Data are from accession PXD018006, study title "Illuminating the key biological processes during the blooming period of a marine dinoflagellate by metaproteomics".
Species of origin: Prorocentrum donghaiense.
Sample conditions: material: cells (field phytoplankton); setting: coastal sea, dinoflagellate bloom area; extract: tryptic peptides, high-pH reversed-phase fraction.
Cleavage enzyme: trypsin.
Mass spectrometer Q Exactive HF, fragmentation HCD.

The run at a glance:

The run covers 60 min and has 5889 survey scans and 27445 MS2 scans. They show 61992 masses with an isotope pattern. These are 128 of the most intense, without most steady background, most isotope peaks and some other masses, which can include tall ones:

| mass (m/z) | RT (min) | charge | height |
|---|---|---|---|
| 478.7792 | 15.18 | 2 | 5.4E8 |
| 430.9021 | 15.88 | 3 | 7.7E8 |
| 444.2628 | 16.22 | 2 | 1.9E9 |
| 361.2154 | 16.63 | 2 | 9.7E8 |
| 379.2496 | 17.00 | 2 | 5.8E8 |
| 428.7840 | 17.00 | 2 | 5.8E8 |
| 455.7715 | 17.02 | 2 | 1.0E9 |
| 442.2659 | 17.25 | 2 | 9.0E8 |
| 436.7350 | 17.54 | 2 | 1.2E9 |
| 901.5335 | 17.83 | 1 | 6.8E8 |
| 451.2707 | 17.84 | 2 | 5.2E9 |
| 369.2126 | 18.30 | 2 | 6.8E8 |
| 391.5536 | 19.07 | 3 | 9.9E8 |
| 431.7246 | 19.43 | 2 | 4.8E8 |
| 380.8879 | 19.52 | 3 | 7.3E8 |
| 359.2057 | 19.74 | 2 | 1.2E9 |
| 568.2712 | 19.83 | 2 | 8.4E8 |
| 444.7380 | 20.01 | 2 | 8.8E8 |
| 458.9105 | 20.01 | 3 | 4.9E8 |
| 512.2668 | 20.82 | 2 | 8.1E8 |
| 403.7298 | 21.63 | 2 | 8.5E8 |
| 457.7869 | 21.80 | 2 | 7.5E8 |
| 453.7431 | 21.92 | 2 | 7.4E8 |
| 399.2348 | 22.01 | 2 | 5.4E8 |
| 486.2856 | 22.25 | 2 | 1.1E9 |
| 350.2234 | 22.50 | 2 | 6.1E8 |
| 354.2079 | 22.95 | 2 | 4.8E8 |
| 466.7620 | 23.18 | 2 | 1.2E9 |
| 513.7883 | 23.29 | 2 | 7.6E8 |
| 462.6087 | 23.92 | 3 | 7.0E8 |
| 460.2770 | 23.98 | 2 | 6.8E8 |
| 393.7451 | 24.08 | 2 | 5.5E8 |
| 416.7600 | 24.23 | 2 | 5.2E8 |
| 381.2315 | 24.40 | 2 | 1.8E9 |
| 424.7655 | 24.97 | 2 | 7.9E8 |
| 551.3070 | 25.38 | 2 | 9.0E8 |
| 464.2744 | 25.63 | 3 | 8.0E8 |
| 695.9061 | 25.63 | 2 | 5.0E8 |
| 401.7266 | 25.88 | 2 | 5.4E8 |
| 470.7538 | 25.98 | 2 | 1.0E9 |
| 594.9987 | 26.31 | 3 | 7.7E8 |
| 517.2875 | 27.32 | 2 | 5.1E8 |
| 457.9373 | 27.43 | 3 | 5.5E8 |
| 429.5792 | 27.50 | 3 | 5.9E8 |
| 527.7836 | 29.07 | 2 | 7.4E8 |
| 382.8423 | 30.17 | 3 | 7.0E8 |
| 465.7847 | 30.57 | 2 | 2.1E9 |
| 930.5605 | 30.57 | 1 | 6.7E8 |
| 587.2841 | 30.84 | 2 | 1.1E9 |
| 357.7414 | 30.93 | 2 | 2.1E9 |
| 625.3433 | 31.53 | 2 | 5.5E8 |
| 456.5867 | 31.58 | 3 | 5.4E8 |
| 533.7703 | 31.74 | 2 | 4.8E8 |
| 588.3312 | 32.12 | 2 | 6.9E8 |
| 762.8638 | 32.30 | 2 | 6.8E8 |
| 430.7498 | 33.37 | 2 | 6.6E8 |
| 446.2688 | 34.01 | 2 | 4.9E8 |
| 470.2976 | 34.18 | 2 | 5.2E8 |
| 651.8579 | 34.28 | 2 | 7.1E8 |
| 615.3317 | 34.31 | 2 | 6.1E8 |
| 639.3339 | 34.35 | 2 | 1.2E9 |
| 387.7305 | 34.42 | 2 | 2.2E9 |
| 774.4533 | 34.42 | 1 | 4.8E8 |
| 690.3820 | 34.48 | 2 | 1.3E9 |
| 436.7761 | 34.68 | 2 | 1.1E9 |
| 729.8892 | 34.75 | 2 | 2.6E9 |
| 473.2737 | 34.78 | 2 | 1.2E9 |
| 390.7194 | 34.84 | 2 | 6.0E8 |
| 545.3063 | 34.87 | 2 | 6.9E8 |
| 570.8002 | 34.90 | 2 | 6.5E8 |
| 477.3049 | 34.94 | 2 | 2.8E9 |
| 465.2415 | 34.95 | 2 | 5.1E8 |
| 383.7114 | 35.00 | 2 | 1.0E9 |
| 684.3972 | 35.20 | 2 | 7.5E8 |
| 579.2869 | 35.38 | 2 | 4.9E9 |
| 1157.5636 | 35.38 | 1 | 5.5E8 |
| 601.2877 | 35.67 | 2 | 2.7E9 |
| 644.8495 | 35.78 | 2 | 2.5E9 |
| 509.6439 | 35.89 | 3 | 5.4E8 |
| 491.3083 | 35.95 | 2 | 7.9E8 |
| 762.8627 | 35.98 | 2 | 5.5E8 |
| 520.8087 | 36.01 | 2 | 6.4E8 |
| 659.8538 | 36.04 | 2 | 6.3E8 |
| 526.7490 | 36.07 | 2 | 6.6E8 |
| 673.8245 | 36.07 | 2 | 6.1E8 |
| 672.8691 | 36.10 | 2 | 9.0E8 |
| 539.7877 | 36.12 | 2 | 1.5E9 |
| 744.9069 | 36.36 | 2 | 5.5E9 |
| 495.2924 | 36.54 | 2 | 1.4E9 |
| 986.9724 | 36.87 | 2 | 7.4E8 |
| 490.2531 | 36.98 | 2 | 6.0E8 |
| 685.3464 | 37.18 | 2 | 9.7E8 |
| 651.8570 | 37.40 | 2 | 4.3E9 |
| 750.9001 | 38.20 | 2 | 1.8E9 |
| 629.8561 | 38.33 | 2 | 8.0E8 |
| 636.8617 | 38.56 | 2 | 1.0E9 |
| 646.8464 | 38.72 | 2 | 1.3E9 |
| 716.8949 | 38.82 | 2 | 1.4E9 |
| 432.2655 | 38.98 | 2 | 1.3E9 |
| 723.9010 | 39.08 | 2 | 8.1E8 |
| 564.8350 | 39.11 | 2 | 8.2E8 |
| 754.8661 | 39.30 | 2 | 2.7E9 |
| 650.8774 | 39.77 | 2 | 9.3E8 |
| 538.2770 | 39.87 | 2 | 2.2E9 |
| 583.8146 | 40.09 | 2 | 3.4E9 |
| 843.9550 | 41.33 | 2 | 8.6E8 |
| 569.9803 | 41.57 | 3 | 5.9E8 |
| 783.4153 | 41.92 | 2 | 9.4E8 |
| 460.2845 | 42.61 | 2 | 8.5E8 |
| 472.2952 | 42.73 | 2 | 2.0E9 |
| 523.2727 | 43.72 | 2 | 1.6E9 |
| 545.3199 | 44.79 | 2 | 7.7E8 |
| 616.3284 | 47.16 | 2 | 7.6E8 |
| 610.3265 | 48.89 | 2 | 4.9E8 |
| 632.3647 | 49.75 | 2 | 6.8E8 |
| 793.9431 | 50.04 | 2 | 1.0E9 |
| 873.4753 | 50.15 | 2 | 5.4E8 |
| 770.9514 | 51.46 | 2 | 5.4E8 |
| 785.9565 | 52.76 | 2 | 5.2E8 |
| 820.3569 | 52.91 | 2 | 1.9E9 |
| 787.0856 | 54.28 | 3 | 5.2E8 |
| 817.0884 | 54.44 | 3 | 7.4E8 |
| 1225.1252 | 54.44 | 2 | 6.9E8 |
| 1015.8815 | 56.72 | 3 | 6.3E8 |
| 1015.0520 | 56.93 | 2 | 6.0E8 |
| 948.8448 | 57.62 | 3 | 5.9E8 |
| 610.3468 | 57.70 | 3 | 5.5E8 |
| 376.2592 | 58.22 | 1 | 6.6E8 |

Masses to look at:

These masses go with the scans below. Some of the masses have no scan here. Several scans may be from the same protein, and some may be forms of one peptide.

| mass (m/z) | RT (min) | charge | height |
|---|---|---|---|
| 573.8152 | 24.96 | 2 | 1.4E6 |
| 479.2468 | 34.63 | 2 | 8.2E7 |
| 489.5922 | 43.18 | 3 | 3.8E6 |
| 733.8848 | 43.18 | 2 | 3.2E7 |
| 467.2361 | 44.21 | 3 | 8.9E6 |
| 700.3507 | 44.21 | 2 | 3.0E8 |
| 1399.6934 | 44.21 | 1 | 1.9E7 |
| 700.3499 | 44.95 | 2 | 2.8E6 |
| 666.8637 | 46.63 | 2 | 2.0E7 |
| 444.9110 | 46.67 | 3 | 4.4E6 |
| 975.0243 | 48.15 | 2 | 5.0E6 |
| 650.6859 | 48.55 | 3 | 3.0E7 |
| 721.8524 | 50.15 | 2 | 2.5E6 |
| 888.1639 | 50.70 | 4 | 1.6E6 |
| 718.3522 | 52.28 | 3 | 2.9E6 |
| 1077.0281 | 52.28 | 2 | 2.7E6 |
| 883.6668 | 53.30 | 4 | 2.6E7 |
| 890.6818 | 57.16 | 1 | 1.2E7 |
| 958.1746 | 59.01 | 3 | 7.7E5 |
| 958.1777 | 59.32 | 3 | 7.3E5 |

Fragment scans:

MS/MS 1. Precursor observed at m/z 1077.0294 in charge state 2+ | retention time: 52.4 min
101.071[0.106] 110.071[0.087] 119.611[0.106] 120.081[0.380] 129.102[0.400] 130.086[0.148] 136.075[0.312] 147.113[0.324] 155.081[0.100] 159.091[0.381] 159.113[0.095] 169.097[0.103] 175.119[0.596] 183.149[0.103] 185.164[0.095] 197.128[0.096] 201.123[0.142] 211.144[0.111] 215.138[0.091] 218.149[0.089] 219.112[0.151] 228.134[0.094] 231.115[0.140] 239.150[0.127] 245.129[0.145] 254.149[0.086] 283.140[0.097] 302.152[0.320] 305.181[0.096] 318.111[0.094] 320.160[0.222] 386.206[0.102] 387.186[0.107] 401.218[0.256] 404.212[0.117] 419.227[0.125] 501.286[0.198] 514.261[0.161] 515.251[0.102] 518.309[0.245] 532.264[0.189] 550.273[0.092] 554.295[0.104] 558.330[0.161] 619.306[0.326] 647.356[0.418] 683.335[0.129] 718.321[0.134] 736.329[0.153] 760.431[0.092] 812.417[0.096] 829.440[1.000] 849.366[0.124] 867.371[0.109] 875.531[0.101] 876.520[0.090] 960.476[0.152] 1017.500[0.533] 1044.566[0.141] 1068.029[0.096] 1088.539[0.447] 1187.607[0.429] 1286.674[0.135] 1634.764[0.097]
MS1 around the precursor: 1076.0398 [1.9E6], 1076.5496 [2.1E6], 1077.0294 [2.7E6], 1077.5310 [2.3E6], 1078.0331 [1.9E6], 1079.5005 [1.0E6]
Peptide candidates:
* AFTVMADMVVAGMPLSQQEK (confidence 0.99)
Explained peaks: imm(Q) at 101.07; imm(F) at 120.08; y(1)-H2O at 129.10; y(1)-NH3 at 130.09; y(1) at 147.11; PL-CO internal at 183.15; TV internal at 201.12; PL internal at 211.14; b(2) at 219.11; VAG internal at 228.13; VM internal at 231.12; b(3)-H2O at 302.15; MAD internal at 318.11; b(3) at 320.16; y(3)-H2O at 386.21; y(3)-NH3 at 387.19; b(4)-H2O at 401.22; y(3) at 404.21; b(4) at 419.23; y(4)-H2O at 514.26; b(5) at 550.27; PLSQQ internal at 554.30; y(5) at 619.31; PLSQQE internal at 683.34; b(7)-H2O at 718.32; b(7) at 736.33; y(7)-NH3 at 812.42; y(7) at 829.44; b(8)-H2O at 849.37; b(8) at 867.37; y(8) at 960.48; y(9) at 1017.50; y(10) at 1088.54; y(11) at 1187.61; y(12) at 1286.67

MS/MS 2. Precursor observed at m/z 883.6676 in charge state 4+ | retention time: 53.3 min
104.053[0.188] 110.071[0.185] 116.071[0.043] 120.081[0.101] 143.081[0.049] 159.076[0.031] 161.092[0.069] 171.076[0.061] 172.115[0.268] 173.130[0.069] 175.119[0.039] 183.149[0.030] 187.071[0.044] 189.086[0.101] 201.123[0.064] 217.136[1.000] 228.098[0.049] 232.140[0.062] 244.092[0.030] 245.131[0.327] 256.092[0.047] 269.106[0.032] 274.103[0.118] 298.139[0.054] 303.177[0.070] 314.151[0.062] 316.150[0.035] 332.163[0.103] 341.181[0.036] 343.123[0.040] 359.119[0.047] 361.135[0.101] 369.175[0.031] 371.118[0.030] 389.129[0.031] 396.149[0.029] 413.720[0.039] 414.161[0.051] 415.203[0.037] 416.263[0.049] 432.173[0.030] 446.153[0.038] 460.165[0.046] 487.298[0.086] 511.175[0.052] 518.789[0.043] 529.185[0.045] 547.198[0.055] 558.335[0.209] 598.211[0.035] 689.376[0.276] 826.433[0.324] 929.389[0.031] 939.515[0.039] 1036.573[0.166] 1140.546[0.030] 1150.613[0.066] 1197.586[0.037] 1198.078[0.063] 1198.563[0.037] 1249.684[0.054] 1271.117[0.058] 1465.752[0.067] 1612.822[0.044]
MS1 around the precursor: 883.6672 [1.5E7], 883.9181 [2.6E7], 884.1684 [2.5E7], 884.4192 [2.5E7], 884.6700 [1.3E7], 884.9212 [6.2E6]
Peptide candidates:
* MLSTGDADSIFNGDLNMHFTDVNPLHMAALAGR (confidence 0.99)
Explained peaks: imm(M) at 104.05; imm(H) at 110.07; imm(F) at 120.08; AA internal at 143.08; TG internal at 159.08; ST-CO internal at 161.09; ST-H2O internal at 171.08; LS-CO internal at 173.13; y(1) at 175.12; DA internal at 187.07; ST internal at 189.09; LS internal at 201.12; a(2) at 217.14; y(2) at 232.14; GDA internal at 244.09; b(2) at 245.13; TGD-H2O internal at 256.09; MH internal at 269.11; TGD internal at 274.10; DSI-H2O internal at 298.14; y(3) at 303.18; b(3)-H2O at 314.15; DSI internal at 316.15; b(3) at 332.16; GDAD internal at 359.12; STGD internal at 361.14; DADS internal at 389.13; y(8)²⁺ at 413.72; b(4)-H2O at 415.20; y(4) at 416.26; y(5) at 487.30; y(10)²⁺ at 518.79; y(6) at 558.34; y(7) at 689.38; y(8) at 826.43; y(9) at 939.52; y(10) at 1036.57; y(21)²⁺ at 1140.55; y(11) at 1150.61; y(22)²⁺ at 1197.59; y(22)²⁺ isotope at 1198.08; y(12) at 1249.68; y(23)²⁺ at 1271.12; y(14) at 1465.75; y(15) at 1612.82

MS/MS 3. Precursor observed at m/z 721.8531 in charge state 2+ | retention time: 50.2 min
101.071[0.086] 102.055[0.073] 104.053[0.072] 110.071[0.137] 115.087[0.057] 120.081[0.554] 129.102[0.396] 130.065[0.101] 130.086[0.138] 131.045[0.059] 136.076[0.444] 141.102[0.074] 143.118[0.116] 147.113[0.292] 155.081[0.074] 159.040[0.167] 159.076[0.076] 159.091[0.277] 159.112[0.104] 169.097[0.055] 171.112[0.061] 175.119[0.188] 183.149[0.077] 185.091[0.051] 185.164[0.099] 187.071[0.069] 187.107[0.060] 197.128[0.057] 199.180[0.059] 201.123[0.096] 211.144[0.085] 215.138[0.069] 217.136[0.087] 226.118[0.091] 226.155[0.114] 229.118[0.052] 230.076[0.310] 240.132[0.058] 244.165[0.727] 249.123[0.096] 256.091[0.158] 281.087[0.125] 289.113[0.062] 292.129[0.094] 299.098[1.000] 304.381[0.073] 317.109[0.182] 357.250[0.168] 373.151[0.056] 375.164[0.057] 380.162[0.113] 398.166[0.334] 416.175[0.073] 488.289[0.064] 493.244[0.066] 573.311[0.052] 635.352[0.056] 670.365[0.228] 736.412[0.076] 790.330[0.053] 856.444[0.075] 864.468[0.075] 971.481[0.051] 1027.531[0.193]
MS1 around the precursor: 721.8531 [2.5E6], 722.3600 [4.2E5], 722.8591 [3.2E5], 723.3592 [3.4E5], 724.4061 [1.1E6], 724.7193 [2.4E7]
Peptide candidates:
* [Carbamyl]-DASVYQTFMLPK (confidence 0.85)
Explained peaks: imm(Q) at 101.07; imm(M) at 104.05; imm(F) at 120.08; y(1)-H2O at 129.10; y(1)-NH3 at 130.09; a(1) at 131.05; imm(Y) at 136.08; y(1) at 147.11; b(1) at 159.04; AS internal at 159.08; SV-CO internal at 159.11; SV-H2O internal at 169.10; LP-CO internal at 183.15; SV internal at 187.11; LP internal at 211.14; y(2)-H2O at 226.16; b(2) at 230.08; y(2) at 244.17; TF internal at 249.12; a(3) at 289.11; YQ internal at 292.13; b(3)-H2O at 299.10; b(3) at 317.11; y(3) at 357.25; TFM internal at 380.16; b(4)-H2O at 398.17; b(4) at 416.18; y(4) at 488.29; TFML internal at 493.24; y(5) at 635.35; y(6) at 736.41; b(7)-H2O at 790.33; y(7) at 864.47; y(8) at 1027.53

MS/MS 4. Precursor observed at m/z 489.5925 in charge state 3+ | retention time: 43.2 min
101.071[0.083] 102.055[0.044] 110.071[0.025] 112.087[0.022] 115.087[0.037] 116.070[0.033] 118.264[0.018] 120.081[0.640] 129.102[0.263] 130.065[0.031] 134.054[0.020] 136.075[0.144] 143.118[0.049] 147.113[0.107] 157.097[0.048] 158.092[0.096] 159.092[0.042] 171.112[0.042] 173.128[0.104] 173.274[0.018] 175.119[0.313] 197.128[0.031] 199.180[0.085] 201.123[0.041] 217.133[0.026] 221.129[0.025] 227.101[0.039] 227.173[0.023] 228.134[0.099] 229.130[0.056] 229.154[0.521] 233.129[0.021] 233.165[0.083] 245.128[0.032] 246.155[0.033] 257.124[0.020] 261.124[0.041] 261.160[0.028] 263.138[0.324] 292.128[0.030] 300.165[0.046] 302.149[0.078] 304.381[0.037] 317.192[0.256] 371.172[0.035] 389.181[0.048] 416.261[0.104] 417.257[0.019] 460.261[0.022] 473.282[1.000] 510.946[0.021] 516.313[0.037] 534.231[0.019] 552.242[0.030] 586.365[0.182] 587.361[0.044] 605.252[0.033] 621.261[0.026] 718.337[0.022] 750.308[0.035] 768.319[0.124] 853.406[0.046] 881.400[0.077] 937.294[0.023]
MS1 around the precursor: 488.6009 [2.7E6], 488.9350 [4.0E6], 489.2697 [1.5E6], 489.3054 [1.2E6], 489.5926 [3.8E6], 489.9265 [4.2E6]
Peptide candidates:
* YPFGSSELLGVAAR (confidence 0.99)
Explained peaks: imm(E) at 102.06; imm(R-NH3) at 112.09; imm(F) at 120.08; GV-CO internal at 129.10; imm(Y) at 136.08; LG-CO internal at 143.12; GV internal at 157.10; y(1)-NH3 at 158.09; LG internal at 171.11; y(1) at 175.12; LL-CO internal at 199.18; PF-CO internal at 217.13; LL internal at 227.17; GVA internal at 228.13; y(2)-NH3 at 229.13; a(2) at 233.13; PF internal at 245.13; y(2) at 246.16; b(2) at 261.12; FGS internal at 292.13; y(3)-NH3 at 300.17; PFG internal at 302.15; y(3) at 317.19; PFGS internal at 389.18; y(4) at 416.26; y(5) at 473.28; b(5)-H2O at 534.23; b(5) at 552.24; y(6) at 586.37; PFGSSE internal at 605.25; b(6)-H2O at 621.26; b(7)-H2O at 750.31; b(7) at 768.32; a(8) at 853.41; b(8) at 881.40

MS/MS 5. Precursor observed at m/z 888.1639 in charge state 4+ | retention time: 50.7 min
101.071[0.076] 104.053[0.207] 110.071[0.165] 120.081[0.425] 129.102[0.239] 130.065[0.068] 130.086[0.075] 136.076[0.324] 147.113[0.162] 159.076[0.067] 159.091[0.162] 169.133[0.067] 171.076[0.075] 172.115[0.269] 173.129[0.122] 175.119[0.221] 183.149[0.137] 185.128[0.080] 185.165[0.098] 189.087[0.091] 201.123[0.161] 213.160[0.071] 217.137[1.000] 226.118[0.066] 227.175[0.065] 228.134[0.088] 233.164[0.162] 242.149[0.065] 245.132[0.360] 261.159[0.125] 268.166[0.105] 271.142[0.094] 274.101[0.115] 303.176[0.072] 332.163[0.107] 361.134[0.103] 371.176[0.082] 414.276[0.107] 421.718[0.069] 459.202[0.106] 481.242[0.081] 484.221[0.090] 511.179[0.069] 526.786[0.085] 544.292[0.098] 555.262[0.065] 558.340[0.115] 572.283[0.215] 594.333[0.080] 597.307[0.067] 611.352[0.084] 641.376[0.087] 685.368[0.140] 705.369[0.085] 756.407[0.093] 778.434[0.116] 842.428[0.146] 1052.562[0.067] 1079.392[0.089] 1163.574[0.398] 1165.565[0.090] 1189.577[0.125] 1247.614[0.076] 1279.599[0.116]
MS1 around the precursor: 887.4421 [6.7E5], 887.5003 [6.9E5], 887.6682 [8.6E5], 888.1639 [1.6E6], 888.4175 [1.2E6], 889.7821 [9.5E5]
Peptide candidates:
* MLSTGDADSIFN[Deamidated]GDLNMHFTDVNPLHM[Oxidation]AALAGR selected as M+1 (confidence 0.65)
* MLSTGDADSIFNGDLN[Deamidated]MHFTDVNPLHM[Oxidation]AALAGR selected as M+1 (confidence 0.15)
* MLSTGDADSIFNGDLNMHFTDVN[Deamidated]PLHM[Oxidation]AALAGR selected as M+1 (confidence 0.10)
Explained peaks for the first candidate: imm(M) at 104.05; imm(H) at 110.07; imm(F) at 120.08; y(1) at 175.12; a(2) at 217.14; LAG internal at 242.15; b(2) at 245.13; TGD internal at 274.10; y(3) at 303.18; b(3) at 332.16; STGD internal at 361.13; y(8)²⁺ at 421.72; y(10)²⁺ at 526.79; y(6) at 558.34; y(7)-CH4SO at 641.38; y(7) at 705.37; y(8)-CH4SO at 778.43; y(8) at 842.43; y(10) at 1052.56; y(23)²⁺ at 1279.60

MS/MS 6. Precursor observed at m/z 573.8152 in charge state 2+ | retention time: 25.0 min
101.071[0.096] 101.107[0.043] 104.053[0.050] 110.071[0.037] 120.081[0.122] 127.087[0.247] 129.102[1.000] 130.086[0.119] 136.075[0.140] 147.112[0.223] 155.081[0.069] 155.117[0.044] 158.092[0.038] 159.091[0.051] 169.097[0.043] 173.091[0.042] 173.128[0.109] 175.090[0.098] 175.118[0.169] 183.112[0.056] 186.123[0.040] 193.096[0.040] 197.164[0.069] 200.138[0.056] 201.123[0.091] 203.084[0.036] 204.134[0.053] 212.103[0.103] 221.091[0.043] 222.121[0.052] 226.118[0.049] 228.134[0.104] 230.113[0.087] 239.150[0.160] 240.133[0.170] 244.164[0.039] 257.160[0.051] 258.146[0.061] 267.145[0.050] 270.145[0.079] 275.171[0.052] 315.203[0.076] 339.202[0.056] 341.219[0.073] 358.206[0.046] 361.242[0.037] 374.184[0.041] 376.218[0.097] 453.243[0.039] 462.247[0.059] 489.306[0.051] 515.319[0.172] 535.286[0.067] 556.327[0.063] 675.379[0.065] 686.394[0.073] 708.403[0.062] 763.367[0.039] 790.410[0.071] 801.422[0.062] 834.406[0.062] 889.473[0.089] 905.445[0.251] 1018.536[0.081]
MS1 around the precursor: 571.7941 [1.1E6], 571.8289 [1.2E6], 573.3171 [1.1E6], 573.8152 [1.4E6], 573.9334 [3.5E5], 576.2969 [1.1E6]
Peptide candidates:
* KIAASVDWTR (confidence 0.90)
Explained peaks: a(1) at 101.11; y(1)-NH3 at 158.09; imm(W) at 159.09; y(1) at 175.12; y(3) at 462.25; y(6) at 763.37; y(7) at 834.41; y(8) at 905.45; y(9) at 1018.54

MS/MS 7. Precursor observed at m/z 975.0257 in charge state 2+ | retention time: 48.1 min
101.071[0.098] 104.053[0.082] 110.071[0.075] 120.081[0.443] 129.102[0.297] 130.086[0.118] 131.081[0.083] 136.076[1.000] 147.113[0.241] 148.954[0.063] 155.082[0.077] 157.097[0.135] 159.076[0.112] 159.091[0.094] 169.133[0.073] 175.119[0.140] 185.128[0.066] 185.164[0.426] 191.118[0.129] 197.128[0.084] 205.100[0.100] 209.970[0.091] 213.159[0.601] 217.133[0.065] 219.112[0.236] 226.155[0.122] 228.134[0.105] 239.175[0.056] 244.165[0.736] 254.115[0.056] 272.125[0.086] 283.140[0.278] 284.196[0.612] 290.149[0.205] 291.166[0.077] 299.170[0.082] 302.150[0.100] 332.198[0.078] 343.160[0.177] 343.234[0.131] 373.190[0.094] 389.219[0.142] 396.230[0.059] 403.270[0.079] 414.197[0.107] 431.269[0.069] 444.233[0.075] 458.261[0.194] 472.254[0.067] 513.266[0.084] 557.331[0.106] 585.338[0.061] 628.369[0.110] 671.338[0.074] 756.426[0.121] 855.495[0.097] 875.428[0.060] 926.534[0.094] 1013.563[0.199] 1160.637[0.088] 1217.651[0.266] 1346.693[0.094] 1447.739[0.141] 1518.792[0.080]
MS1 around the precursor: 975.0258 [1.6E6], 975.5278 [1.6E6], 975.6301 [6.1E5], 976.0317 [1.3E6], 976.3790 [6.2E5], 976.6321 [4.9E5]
Peptide candidates:
* VIAFATEGFSAVQAVDVPK (confidence 0.99)
Explained peaks: imm(Q) at 101.07; imm(F) at 120.08; y(1)-H2O at 129.10; y(1)-NH3 at 130.09; SA-CO internal at 131.08; y(1) at 147.11; SA internal at 159.08; VP-CO internal at 169.13; IA internal at 185.13; a(2) at 185.16; AF-CO internal at 191.12; VP internal at 197.13; b(2) at 213.16; AF internal at 219.11; y(2)-H2O at 226.16; VQ internal at 228.13; y(2) at 244.17; b(3) at 284.20; AFA internal at 290.15; AVQ internal at 299.17; IAF internal at 332.20; y(3) at 343.23; a(4) at 403.27; QAVD internal at 414.20; b(4) at 431.27; y(4) at 458.26; y(5) at 557.33; b(6)-H2O at 585.34; y(6) at 628.37; y(7) at 756.43; y(8) at 855.50; y(9) at 926.53; y(10) at 1013.56; y(11) at 1160.64; y(12) at 1217.65; y(13) at 1346.69; y(14) at 1447.74; y(15) at 1518.79

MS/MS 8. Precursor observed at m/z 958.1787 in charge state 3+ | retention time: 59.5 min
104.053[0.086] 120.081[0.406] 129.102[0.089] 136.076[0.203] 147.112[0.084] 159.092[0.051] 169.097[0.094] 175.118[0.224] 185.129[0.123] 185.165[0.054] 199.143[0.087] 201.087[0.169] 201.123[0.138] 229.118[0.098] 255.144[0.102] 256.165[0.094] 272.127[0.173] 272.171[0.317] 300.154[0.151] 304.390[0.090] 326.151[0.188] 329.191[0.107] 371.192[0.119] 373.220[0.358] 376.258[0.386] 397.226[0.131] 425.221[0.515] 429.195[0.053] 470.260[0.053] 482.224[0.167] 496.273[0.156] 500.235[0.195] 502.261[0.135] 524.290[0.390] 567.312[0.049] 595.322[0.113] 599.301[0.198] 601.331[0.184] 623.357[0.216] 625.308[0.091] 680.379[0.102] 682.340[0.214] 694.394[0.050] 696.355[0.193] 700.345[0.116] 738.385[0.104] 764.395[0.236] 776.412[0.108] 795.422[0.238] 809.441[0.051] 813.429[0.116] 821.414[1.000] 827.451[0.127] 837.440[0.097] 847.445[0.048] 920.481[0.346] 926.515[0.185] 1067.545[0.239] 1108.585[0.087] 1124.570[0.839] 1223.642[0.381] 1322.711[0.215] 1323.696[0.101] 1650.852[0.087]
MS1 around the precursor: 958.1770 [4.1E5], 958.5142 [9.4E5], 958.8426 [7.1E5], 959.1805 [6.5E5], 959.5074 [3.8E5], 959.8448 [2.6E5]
Peptide candidates:
* EVAEAVTILEAPPMVVVGFVGYVETPR (confidence 0.99)
Explained peaks: imm(M) at 104.05; imm(F) at 120.08; imm(Y) at 136.08; AP internal at 169.10; y(1) at 175.12; VV internal at 199.14; AE internal at 201.09; a(2) at 201.12; b(2) at 229.12; y(2)-NH3 at 255.14; VVG internal at 256.17; y(2) at 272.17; b(3) at 300.15; PPM internal at 326.15; VAEA internal at 371.19; y(3) at 373.22; PPMV internal at 425.22; b(4) at 429.20; b(5)-H2O at 482.22; b(5) at 500.24; y(4) at 502.26; PPMVV internal at 524.29; b(6) at 599.30; y(5) at 601.33; PPMVVV internal at 623.36; b(7)-H2O at 682.34; b(7) at 700.35; y(6) at 764.40; b(8)-H2O at 795.42; b(8) at 813.43; y(7) at 821.41; y(8) at 920.48; b(9) at 926.52; y(9) at 1067.55; b(11)-H2O at 1108.59; y(10) at 1124.57; b(12) at 1223.64; y(12) at 1322.71

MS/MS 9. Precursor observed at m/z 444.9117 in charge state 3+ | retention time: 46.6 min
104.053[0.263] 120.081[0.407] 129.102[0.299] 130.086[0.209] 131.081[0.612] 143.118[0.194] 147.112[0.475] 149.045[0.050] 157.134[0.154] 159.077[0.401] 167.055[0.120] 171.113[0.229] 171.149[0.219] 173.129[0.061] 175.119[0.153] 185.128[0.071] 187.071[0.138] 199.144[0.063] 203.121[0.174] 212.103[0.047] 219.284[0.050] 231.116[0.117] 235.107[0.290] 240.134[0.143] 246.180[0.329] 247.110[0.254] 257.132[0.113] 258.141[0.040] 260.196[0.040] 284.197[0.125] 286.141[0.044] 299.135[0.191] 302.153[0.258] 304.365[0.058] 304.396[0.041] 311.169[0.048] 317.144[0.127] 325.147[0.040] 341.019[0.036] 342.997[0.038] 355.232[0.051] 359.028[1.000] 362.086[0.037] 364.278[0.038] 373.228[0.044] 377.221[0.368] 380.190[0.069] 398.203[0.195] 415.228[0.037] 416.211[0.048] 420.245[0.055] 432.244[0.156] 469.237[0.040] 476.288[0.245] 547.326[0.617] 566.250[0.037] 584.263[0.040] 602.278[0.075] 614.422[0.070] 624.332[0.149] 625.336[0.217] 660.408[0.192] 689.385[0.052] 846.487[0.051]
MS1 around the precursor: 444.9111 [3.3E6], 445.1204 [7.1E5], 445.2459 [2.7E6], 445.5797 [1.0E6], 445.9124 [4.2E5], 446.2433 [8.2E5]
Peptide candidates:
* SAGTVADALAVMVK (confidence 0.99)
Explained peaks: imm(M) at 104.05; y(1)-H2O at 129.10; y(1)-NH3 at 130.09; a(2) at 131.08; VA-CO internal at 143.12; y(1) at 147.11; AL-CO internal at 157.13; b(2) at 159.08; VA internal at 171.11; AL internal at 185.13; AD internal at 187.07; VM-CO internal at 203.12; VM internal at 231.12; y(2) at 246.18; LAV internal at 284.20; VAD internal at 286.14; b(4)-H2O at 299.14; AVM internal at 302.15; b(4) at 317.14; ALAV internal at 355.23; y(3) at 377.22; b(5)-H2O at 398.20; y(8)-NH3²⁺ at 415.23; b(5) at 416.21; b(6)-H2O at 469.24; y(4) at 476.29; y(5) at 547.33; b(7)-H2O at 584.26; b(7) at 602.28; y(6) at 660.41

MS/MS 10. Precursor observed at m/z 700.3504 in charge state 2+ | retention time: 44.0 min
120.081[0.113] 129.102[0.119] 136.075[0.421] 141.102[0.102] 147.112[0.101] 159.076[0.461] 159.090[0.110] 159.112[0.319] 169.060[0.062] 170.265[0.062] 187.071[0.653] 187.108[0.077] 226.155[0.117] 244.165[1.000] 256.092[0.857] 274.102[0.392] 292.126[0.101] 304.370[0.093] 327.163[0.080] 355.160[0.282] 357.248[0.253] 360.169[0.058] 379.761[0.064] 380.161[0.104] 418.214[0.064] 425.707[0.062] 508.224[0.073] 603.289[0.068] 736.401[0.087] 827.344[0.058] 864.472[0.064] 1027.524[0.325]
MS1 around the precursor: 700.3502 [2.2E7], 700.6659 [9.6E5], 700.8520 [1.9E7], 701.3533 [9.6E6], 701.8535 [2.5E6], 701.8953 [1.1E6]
Compared with scan 3, this peptide measures about 43.01 Da lighter. Shared peaks include scan 3's y(1), y(2), y(3), y(6) and y(8). Moved by the same mass: scan 3's b(2) to 187.07, b(3) to 274.10.
Peptide candidates:
* DASVYQTFMLPK (confidence 0.99)
Explained peaks: imm(F) at 120.08; y(1)-H2O at 129.10; imm(Y) at 136.08; y(1) at 147.11; a(2) at 159.08; SV-CO internal at 159.11; b(2)-H2O at 169.06; b(2) at 187.07; SV internal at 187.11; y(2)-H2O at 226.16; y(2) at 244.17; b(3)-H2O at 256.09; b(3) at 274.10; YQ internal at 292.13; b(4)-H2O at 355.16; y(3) at 357.25; TFM internal at 380.16; QTFM internal at 508.22; y(6) at 736.40; y(8) at 1027.52

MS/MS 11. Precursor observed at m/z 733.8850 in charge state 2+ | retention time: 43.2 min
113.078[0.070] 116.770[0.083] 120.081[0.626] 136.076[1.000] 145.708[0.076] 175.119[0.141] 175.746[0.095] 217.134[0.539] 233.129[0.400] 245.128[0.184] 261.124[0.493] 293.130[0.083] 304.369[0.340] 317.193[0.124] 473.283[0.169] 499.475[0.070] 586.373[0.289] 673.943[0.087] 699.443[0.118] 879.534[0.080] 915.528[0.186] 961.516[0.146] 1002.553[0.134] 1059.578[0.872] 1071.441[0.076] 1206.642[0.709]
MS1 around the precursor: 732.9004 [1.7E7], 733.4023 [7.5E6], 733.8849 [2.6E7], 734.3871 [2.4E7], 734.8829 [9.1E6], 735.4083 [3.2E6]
Same neutral mass as scan 4, in a different charge state and at about the same time. Shared peaks include scan 4's b(2), y(1), y(3), y(5) and y(6).
Peptide candidates:
* YPFGSSELLGVAAR (confidence 0.99)
Explained peaks: imm(F) at 120.08; imm(Y) at 136.08; y(1) at 175.12; PF-CO internal at 217.13; a(2) at 233.13; PF internal at 245.13; b(2) at 261.12; y(3) at 317.19; y(5) at 473.28; y(6) at 586.37; y(7) at 699.44; y(9) at 915.53; y(10) at 1002.55; y(11) at 1059.58; y(12) at 1206.64

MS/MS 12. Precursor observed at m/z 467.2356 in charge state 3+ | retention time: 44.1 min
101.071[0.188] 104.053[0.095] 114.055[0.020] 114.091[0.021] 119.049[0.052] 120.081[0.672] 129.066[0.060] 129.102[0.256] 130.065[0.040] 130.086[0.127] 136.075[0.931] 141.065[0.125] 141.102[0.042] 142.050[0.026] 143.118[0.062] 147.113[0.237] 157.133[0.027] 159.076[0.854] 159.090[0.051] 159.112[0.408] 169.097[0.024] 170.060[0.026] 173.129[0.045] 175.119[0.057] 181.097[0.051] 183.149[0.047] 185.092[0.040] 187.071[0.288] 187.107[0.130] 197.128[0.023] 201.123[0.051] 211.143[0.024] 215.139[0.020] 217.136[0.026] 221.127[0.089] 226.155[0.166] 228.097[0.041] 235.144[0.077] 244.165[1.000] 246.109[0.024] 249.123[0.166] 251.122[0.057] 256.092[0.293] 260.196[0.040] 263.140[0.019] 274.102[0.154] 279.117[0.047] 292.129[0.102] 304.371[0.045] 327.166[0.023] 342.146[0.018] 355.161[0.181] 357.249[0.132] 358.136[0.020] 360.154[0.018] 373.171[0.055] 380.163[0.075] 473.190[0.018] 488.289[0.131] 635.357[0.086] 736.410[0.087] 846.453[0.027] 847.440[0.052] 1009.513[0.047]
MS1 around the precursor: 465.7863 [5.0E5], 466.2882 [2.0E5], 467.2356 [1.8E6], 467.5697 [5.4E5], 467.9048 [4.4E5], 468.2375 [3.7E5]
The same neutral mass as scan 10, at another charge and at about the same time. Recurring here: that scan's b(2), b(3), y(1), y(2), y(3) and y(6).
Peptide candidates:
* DASVYQTFMLPK (confidence 0.99)
Explained peaks: imm(Q) at 101.07; imm(M) at 104.05; imm(F) at 120.08; y(1)-H2O at 129.10; y(1)-NH3 at 130.09; imm(Y) at 136.08; y(1) at 147.11; a(2) at 159.08; SV-CO internal at 159.11; SV-H2O internal at 169.10; LP-CO internal at 183.15; b(2) at 187.07; SV internal at 187.11; LP internal at 211.14; TF-CO internal at 221.13; y(2)-H2O at 226.16; VY-CO internal at 235.14; y(2) at 244.17; a(3) at 246.11; TF internal at 249.12; FM-CO internal at 251.12; b(3)-H2O at 256.09; VY internal at 263.14; b(3) at 274.10; FM internal at 279.12; YQ internal at 292.13; b(4)-H2O at 355.16; y(3) at 357.25; b(4) at 373.17; TFM internal at 380.16; y(4) at 488.29; y(5) at 635.36; y(6) at 736.41; y(7)-H2O at 846.45; y(7)-NH3 at 847.44; y(8)-H2O at 1009.51

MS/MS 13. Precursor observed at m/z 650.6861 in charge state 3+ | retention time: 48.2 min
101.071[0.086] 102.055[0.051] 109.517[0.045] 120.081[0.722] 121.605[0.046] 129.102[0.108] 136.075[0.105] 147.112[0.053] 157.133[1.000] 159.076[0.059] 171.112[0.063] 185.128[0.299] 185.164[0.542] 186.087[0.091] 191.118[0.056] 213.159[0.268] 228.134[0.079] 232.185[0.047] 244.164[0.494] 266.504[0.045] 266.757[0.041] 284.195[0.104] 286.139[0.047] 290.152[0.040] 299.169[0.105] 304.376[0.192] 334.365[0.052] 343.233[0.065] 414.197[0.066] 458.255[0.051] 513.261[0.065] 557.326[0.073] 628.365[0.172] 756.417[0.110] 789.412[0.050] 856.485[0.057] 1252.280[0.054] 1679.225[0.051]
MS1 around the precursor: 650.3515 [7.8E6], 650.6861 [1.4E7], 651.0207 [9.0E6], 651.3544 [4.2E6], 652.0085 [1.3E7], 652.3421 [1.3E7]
Peptide candidates:
* VIAFATEGFSAVQAVDVPK selected as M+1 (confidence 0.99)
Explained peaks: imm(Q) at 101.07; imm(E) at 102.06; imm(F) at 120.08; y(1)-H2O at 129.10; y(1) at 147.11; IA-CO internal at 157.13; SA internal at 159.08; AV internal at 171.11; IA internal at 185.13; a(2) at 185.16; b(2) at 213.16; VQ internal at 228.13; y(2) at 244.16; b(3) at 284.20; AVD internal at 286.14; AVQ internal at 299.17; y(3) at 343.23; QAVD internal at 414.20; y(4) at 458.26; y(5) at 557.33; y(6) at 628.37; y(7) at 756.42; b(8) at 789.41

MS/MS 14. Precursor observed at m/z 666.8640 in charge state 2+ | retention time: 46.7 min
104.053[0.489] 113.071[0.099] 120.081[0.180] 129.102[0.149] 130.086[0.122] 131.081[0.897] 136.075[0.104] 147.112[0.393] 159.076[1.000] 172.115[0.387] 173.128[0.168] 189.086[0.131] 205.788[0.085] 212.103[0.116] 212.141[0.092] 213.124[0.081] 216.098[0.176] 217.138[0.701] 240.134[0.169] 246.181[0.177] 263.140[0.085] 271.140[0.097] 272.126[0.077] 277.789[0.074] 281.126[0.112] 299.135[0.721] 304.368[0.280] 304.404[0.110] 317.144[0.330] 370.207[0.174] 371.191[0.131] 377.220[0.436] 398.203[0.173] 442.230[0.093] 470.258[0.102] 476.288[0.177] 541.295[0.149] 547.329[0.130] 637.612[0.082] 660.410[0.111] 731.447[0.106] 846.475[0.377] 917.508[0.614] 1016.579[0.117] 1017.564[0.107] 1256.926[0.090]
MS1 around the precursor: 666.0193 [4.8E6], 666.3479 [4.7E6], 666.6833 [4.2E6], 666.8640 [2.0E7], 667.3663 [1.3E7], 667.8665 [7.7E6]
Same neutral mass as scan 9, in a different charge state and at about the same time. Recurring here: that scan's b(2), b(4), y(1), y(2), y(3), y(4), y(5) and y(6).
Peptide candidates:
* SAGTVADALAVMVK (confidence 0.99)
Explained peaks: imm(M) at 104.05; y(1)-H2O at 129.10; y(1)-NH3 at 130.09; a(2) at 131.08; y(1) at 147.11; b(2) at 159.08; b(3) at 216.10; y(2) at 246.18; b(4)-H2O at 299.14; b(4) at 317.14; ADAL internal at 371.19; y(3) at 377.22; b(5)-H2O at 398.20; y(4) at 476.29; y(5) at 547.33; y(6) at 660.41; y(7) at 731.45; y(8) at 846.48; y(9) at 917.51; y(10) at 1016.58

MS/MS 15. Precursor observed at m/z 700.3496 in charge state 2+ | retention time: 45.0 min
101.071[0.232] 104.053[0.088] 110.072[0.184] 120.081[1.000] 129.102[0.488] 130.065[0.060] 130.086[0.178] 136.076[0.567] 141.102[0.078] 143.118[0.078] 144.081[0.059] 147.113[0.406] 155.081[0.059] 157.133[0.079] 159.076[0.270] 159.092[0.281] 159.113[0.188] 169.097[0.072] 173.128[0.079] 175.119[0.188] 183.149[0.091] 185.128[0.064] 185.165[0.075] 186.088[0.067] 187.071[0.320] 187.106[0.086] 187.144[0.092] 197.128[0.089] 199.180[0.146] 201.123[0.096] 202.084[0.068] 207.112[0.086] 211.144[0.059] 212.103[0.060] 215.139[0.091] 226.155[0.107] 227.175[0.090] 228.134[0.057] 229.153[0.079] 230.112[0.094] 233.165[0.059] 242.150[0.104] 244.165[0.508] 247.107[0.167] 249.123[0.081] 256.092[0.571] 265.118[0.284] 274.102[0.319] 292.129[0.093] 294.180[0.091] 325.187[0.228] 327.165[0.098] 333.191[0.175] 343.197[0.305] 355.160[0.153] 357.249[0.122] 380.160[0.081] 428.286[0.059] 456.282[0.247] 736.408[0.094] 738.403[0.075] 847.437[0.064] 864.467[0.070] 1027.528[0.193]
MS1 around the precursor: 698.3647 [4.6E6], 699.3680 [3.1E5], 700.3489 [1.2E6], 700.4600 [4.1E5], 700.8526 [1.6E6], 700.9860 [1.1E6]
The same neutral mass as scan 12, in a different charge state. Shared peaks include that scan's b(2), b(3), y(1), y(2), y(3) and y(6).
Peptide candidates:
* DASVYQTFMLPK (confidence 0.99)
Explained peaks: imm(Q) at 101.07; imm(M) at 104.05; imm(F) at 120.08; y(1)-H2O at 129.10; y(1)-NH3 at 130.09; imm(Y) at 136.08; y(1) at 147.11; a(2) at 159.08; SV-CO internal at 159.11; SV-H2O internal at 169.10; LP-CO internal at 183.15; b(2) at 187.07; SV internal at 187.11; LP internal at 211.14; QT-H2O internal at 212.10; y(2)-H2O at 226.16; QT internal at 230.11; y(2) at 244.17; TF internal at 249.12; b(3)-H2O at 256.09; b(3) at 274.10; YQ internal at 292.13; b(4)-H2O at 355.16; y(3) at 357.25; TFM internal at 380.16; y(6) at 736.41; y(7)-NH3 at 847.44; y(7) at 864.47; y(8) at 1027.53

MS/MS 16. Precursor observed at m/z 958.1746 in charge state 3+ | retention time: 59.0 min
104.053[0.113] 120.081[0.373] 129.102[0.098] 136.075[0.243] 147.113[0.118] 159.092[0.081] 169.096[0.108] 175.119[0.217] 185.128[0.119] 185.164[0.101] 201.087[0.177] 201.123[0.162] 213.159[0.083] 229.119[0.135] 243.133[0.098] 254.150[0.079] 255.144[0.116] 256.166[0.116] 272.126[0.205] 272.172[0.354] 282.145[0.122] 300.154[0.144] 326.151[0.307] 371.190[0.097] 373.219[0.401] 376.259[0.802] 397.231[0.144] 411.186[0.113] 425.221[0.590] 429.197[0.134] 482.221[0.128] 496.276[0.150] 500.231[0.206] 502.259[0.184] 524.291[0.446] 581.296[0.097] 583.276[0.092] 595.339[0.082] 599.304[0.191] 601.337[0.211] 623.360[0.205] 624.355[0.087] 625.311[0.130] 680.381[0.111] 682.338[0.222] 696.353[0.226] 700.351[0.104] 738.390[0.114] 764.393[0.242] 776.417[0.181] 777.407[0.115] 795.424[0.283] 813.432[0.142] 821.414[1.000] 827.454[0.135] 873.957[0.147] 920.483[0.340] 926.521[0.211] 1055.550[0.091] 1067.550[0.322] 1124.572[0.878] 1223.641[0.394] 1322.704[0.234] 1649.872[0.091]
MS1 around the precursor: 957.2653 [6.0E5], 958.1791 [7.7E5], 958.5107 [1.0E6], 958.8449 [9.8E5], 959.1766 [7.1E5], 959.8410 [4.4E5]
The same precursor as scan 8. Shared peaks include scan 8's y(4), y(5), y(6), y(7), y(8), y(9), y(10) and y(12).
Peptide candidates:
* EVAEAVTILEAPPMVVVGFVGYVETPR (confidence 0.99)
Explained peaks: imm(M) at 104.05; imm(F) at 120.08; imm(Y) at 136.08; AP internal at 169.10; y(1) at 175.12; AE internal at 201.09; a(2) at 201.12; b(2) at 229.12; LE internal at 243.13; y(2)-NH3 at 255.14; VVG internal at 256.17; AEA internal at 272.13; y(2) at 272.17; b(3)-H2O at 282.15; b(3) at 300.15; PPM internal at 326.15; VAEA internal at 371.19; y(3) at 373.22; b(4)-H2O at 411.19; PPMV internal at 425.22; b(4) at 429.20; b(5)-H2O at 482.22; b(5) at 500.23; y(4) at 502.26; PPMVV internal at 524.29; b(6)-H2O at 581.30; b(6) at 599.30; y(5) at 601.34; PPMVVV internal at 623.36; b(7)-H2O at 682.34; b(7) at 700.35; y(6) at 764.39; b(8)-H2O at 795.42; b(8) at 813.43; y(7) at 821.41; y(16)²⁺ at 873.96; y(8) at 920.48; b(9) at 926.52; b(10) at 1055.55; y(9) at 1067.55; y(10) at 1124.57; b(12) at 1223.64; y(12) at 1322.70; b(16) at 1649.87

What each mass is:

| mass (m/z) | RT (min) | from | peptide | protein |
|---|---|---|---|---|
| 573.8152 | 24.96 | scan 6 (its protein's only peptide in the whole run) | KIAASVDWTR | valine--tRNA ligase (A0ABN9V7H4) (rests on one peptide) |
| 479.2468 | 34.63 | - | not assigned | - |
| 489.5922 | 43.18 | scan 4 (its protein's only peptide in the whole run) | YPFGSSELLGVAAR | glycine--tRNA ligase (A0ABN9XI67) (rests on one peptide) |
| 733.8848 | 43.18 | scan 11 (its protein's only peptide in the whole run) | YPFGSSELLGVAAR | glycine--tRNA ligase (A0ABN9XI67) (rests on one peptide) |
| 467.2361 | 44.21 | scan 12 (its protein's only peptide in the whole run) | DASVYQTFMLPK | 40S ribosomal protein S26 (A0ABN9T8P1) (rests on one peptide) |
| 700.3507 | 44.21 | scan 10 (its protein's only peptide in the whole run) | DASVYQTFMLPK | 40S ribosomal protein S26 (A0ABN9T8P1) (rests on one peptide) |
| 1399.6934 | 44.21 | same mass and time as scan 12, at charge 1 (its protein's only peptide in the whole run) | DASVYQTFMLPK | 40S ribosomal protein S26 (A0ABN9T8P1) (rests on one peptide) |
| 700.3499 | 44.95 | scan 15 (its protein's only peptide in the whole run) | DASVYQTFMLPK | 40S ribosomal protein S26 (A0ABN9T8P1) (rests on one peptide) |
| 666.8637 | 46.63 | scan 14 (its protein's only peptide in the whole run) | SAGTVADALAVMVK | Uncharacterized protein (A0ABN9XP26) (rests on one peptide) |
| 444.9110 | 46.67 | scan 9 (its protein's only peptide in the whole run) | SAGTVADALAVMVK | Uncharacterized protein (A0ABN9XP26) (rests on one peptide) |
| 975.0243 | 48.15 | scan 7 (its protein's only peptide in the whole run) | VIAFATEGFSAVQAVDVPK | Thioredoxin domain-containing protein (A0ABN9VFY2) (rests on one peptide) |
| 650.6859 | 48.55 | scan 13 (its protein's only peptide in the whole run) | VIAFATEGFSAVQAVDVPK selected as M+1 | Thioredoxin domain-containing protein (A0ABN9VFY2) (rests on one peptide) |
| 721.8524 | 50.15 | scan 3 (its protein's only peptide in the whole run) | [Carbamyl]-DASVYQTFMLPK | 40S ribosomal protein S26 (A0ABN9T8P1) (rests on one peptide) |
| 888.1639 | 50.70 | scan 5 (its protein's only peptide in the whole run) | MLSTGDADSIFN[Deamidated]GDLNMHFTDVNPLHM[Oxidation]AALAGR selected as M+1 (uncertain) | Uncharacterized protein (A0ABN9QI21) (rests on one peptide) |
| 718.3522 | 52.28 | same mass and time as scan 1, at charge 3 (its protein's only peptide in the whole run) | AFTVMADMVVAGMPLSQQEK | Reverse transcriptase domain-containing protein (A0ABN9WIS7) (rests on one peptide) |
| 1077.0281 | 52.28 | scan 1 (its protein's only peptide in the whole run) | AFTVMADMVVAGMPLSQQEK | Reverse transcriptase domain-containing protein (A0ABN9WIS7) (rests on one peptide) |
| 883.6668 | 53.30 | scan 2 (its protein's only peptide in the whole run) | MLSTGDADSIFNGDLNMHFTDVNPLHMAALAGR | Uncharacterized protein (A0ABN9QI21) (rests on one peptide) |
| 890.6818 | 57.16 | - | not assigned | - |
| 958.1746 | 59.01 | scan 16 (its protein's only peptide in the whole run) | EVAEAVTILEAPPMVVVGFVGYVETPR | 60S ribosomal protein L3 (A0ABN9Q1V9) (rests on one peptide) |
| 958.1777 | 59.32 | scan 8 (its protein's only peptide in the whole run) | EVAEAVTILEAPPMVVVGFVGYVETPR | 60S ribosomal protein L3 (A0ABN9Q1V9) (rests on one peptide) |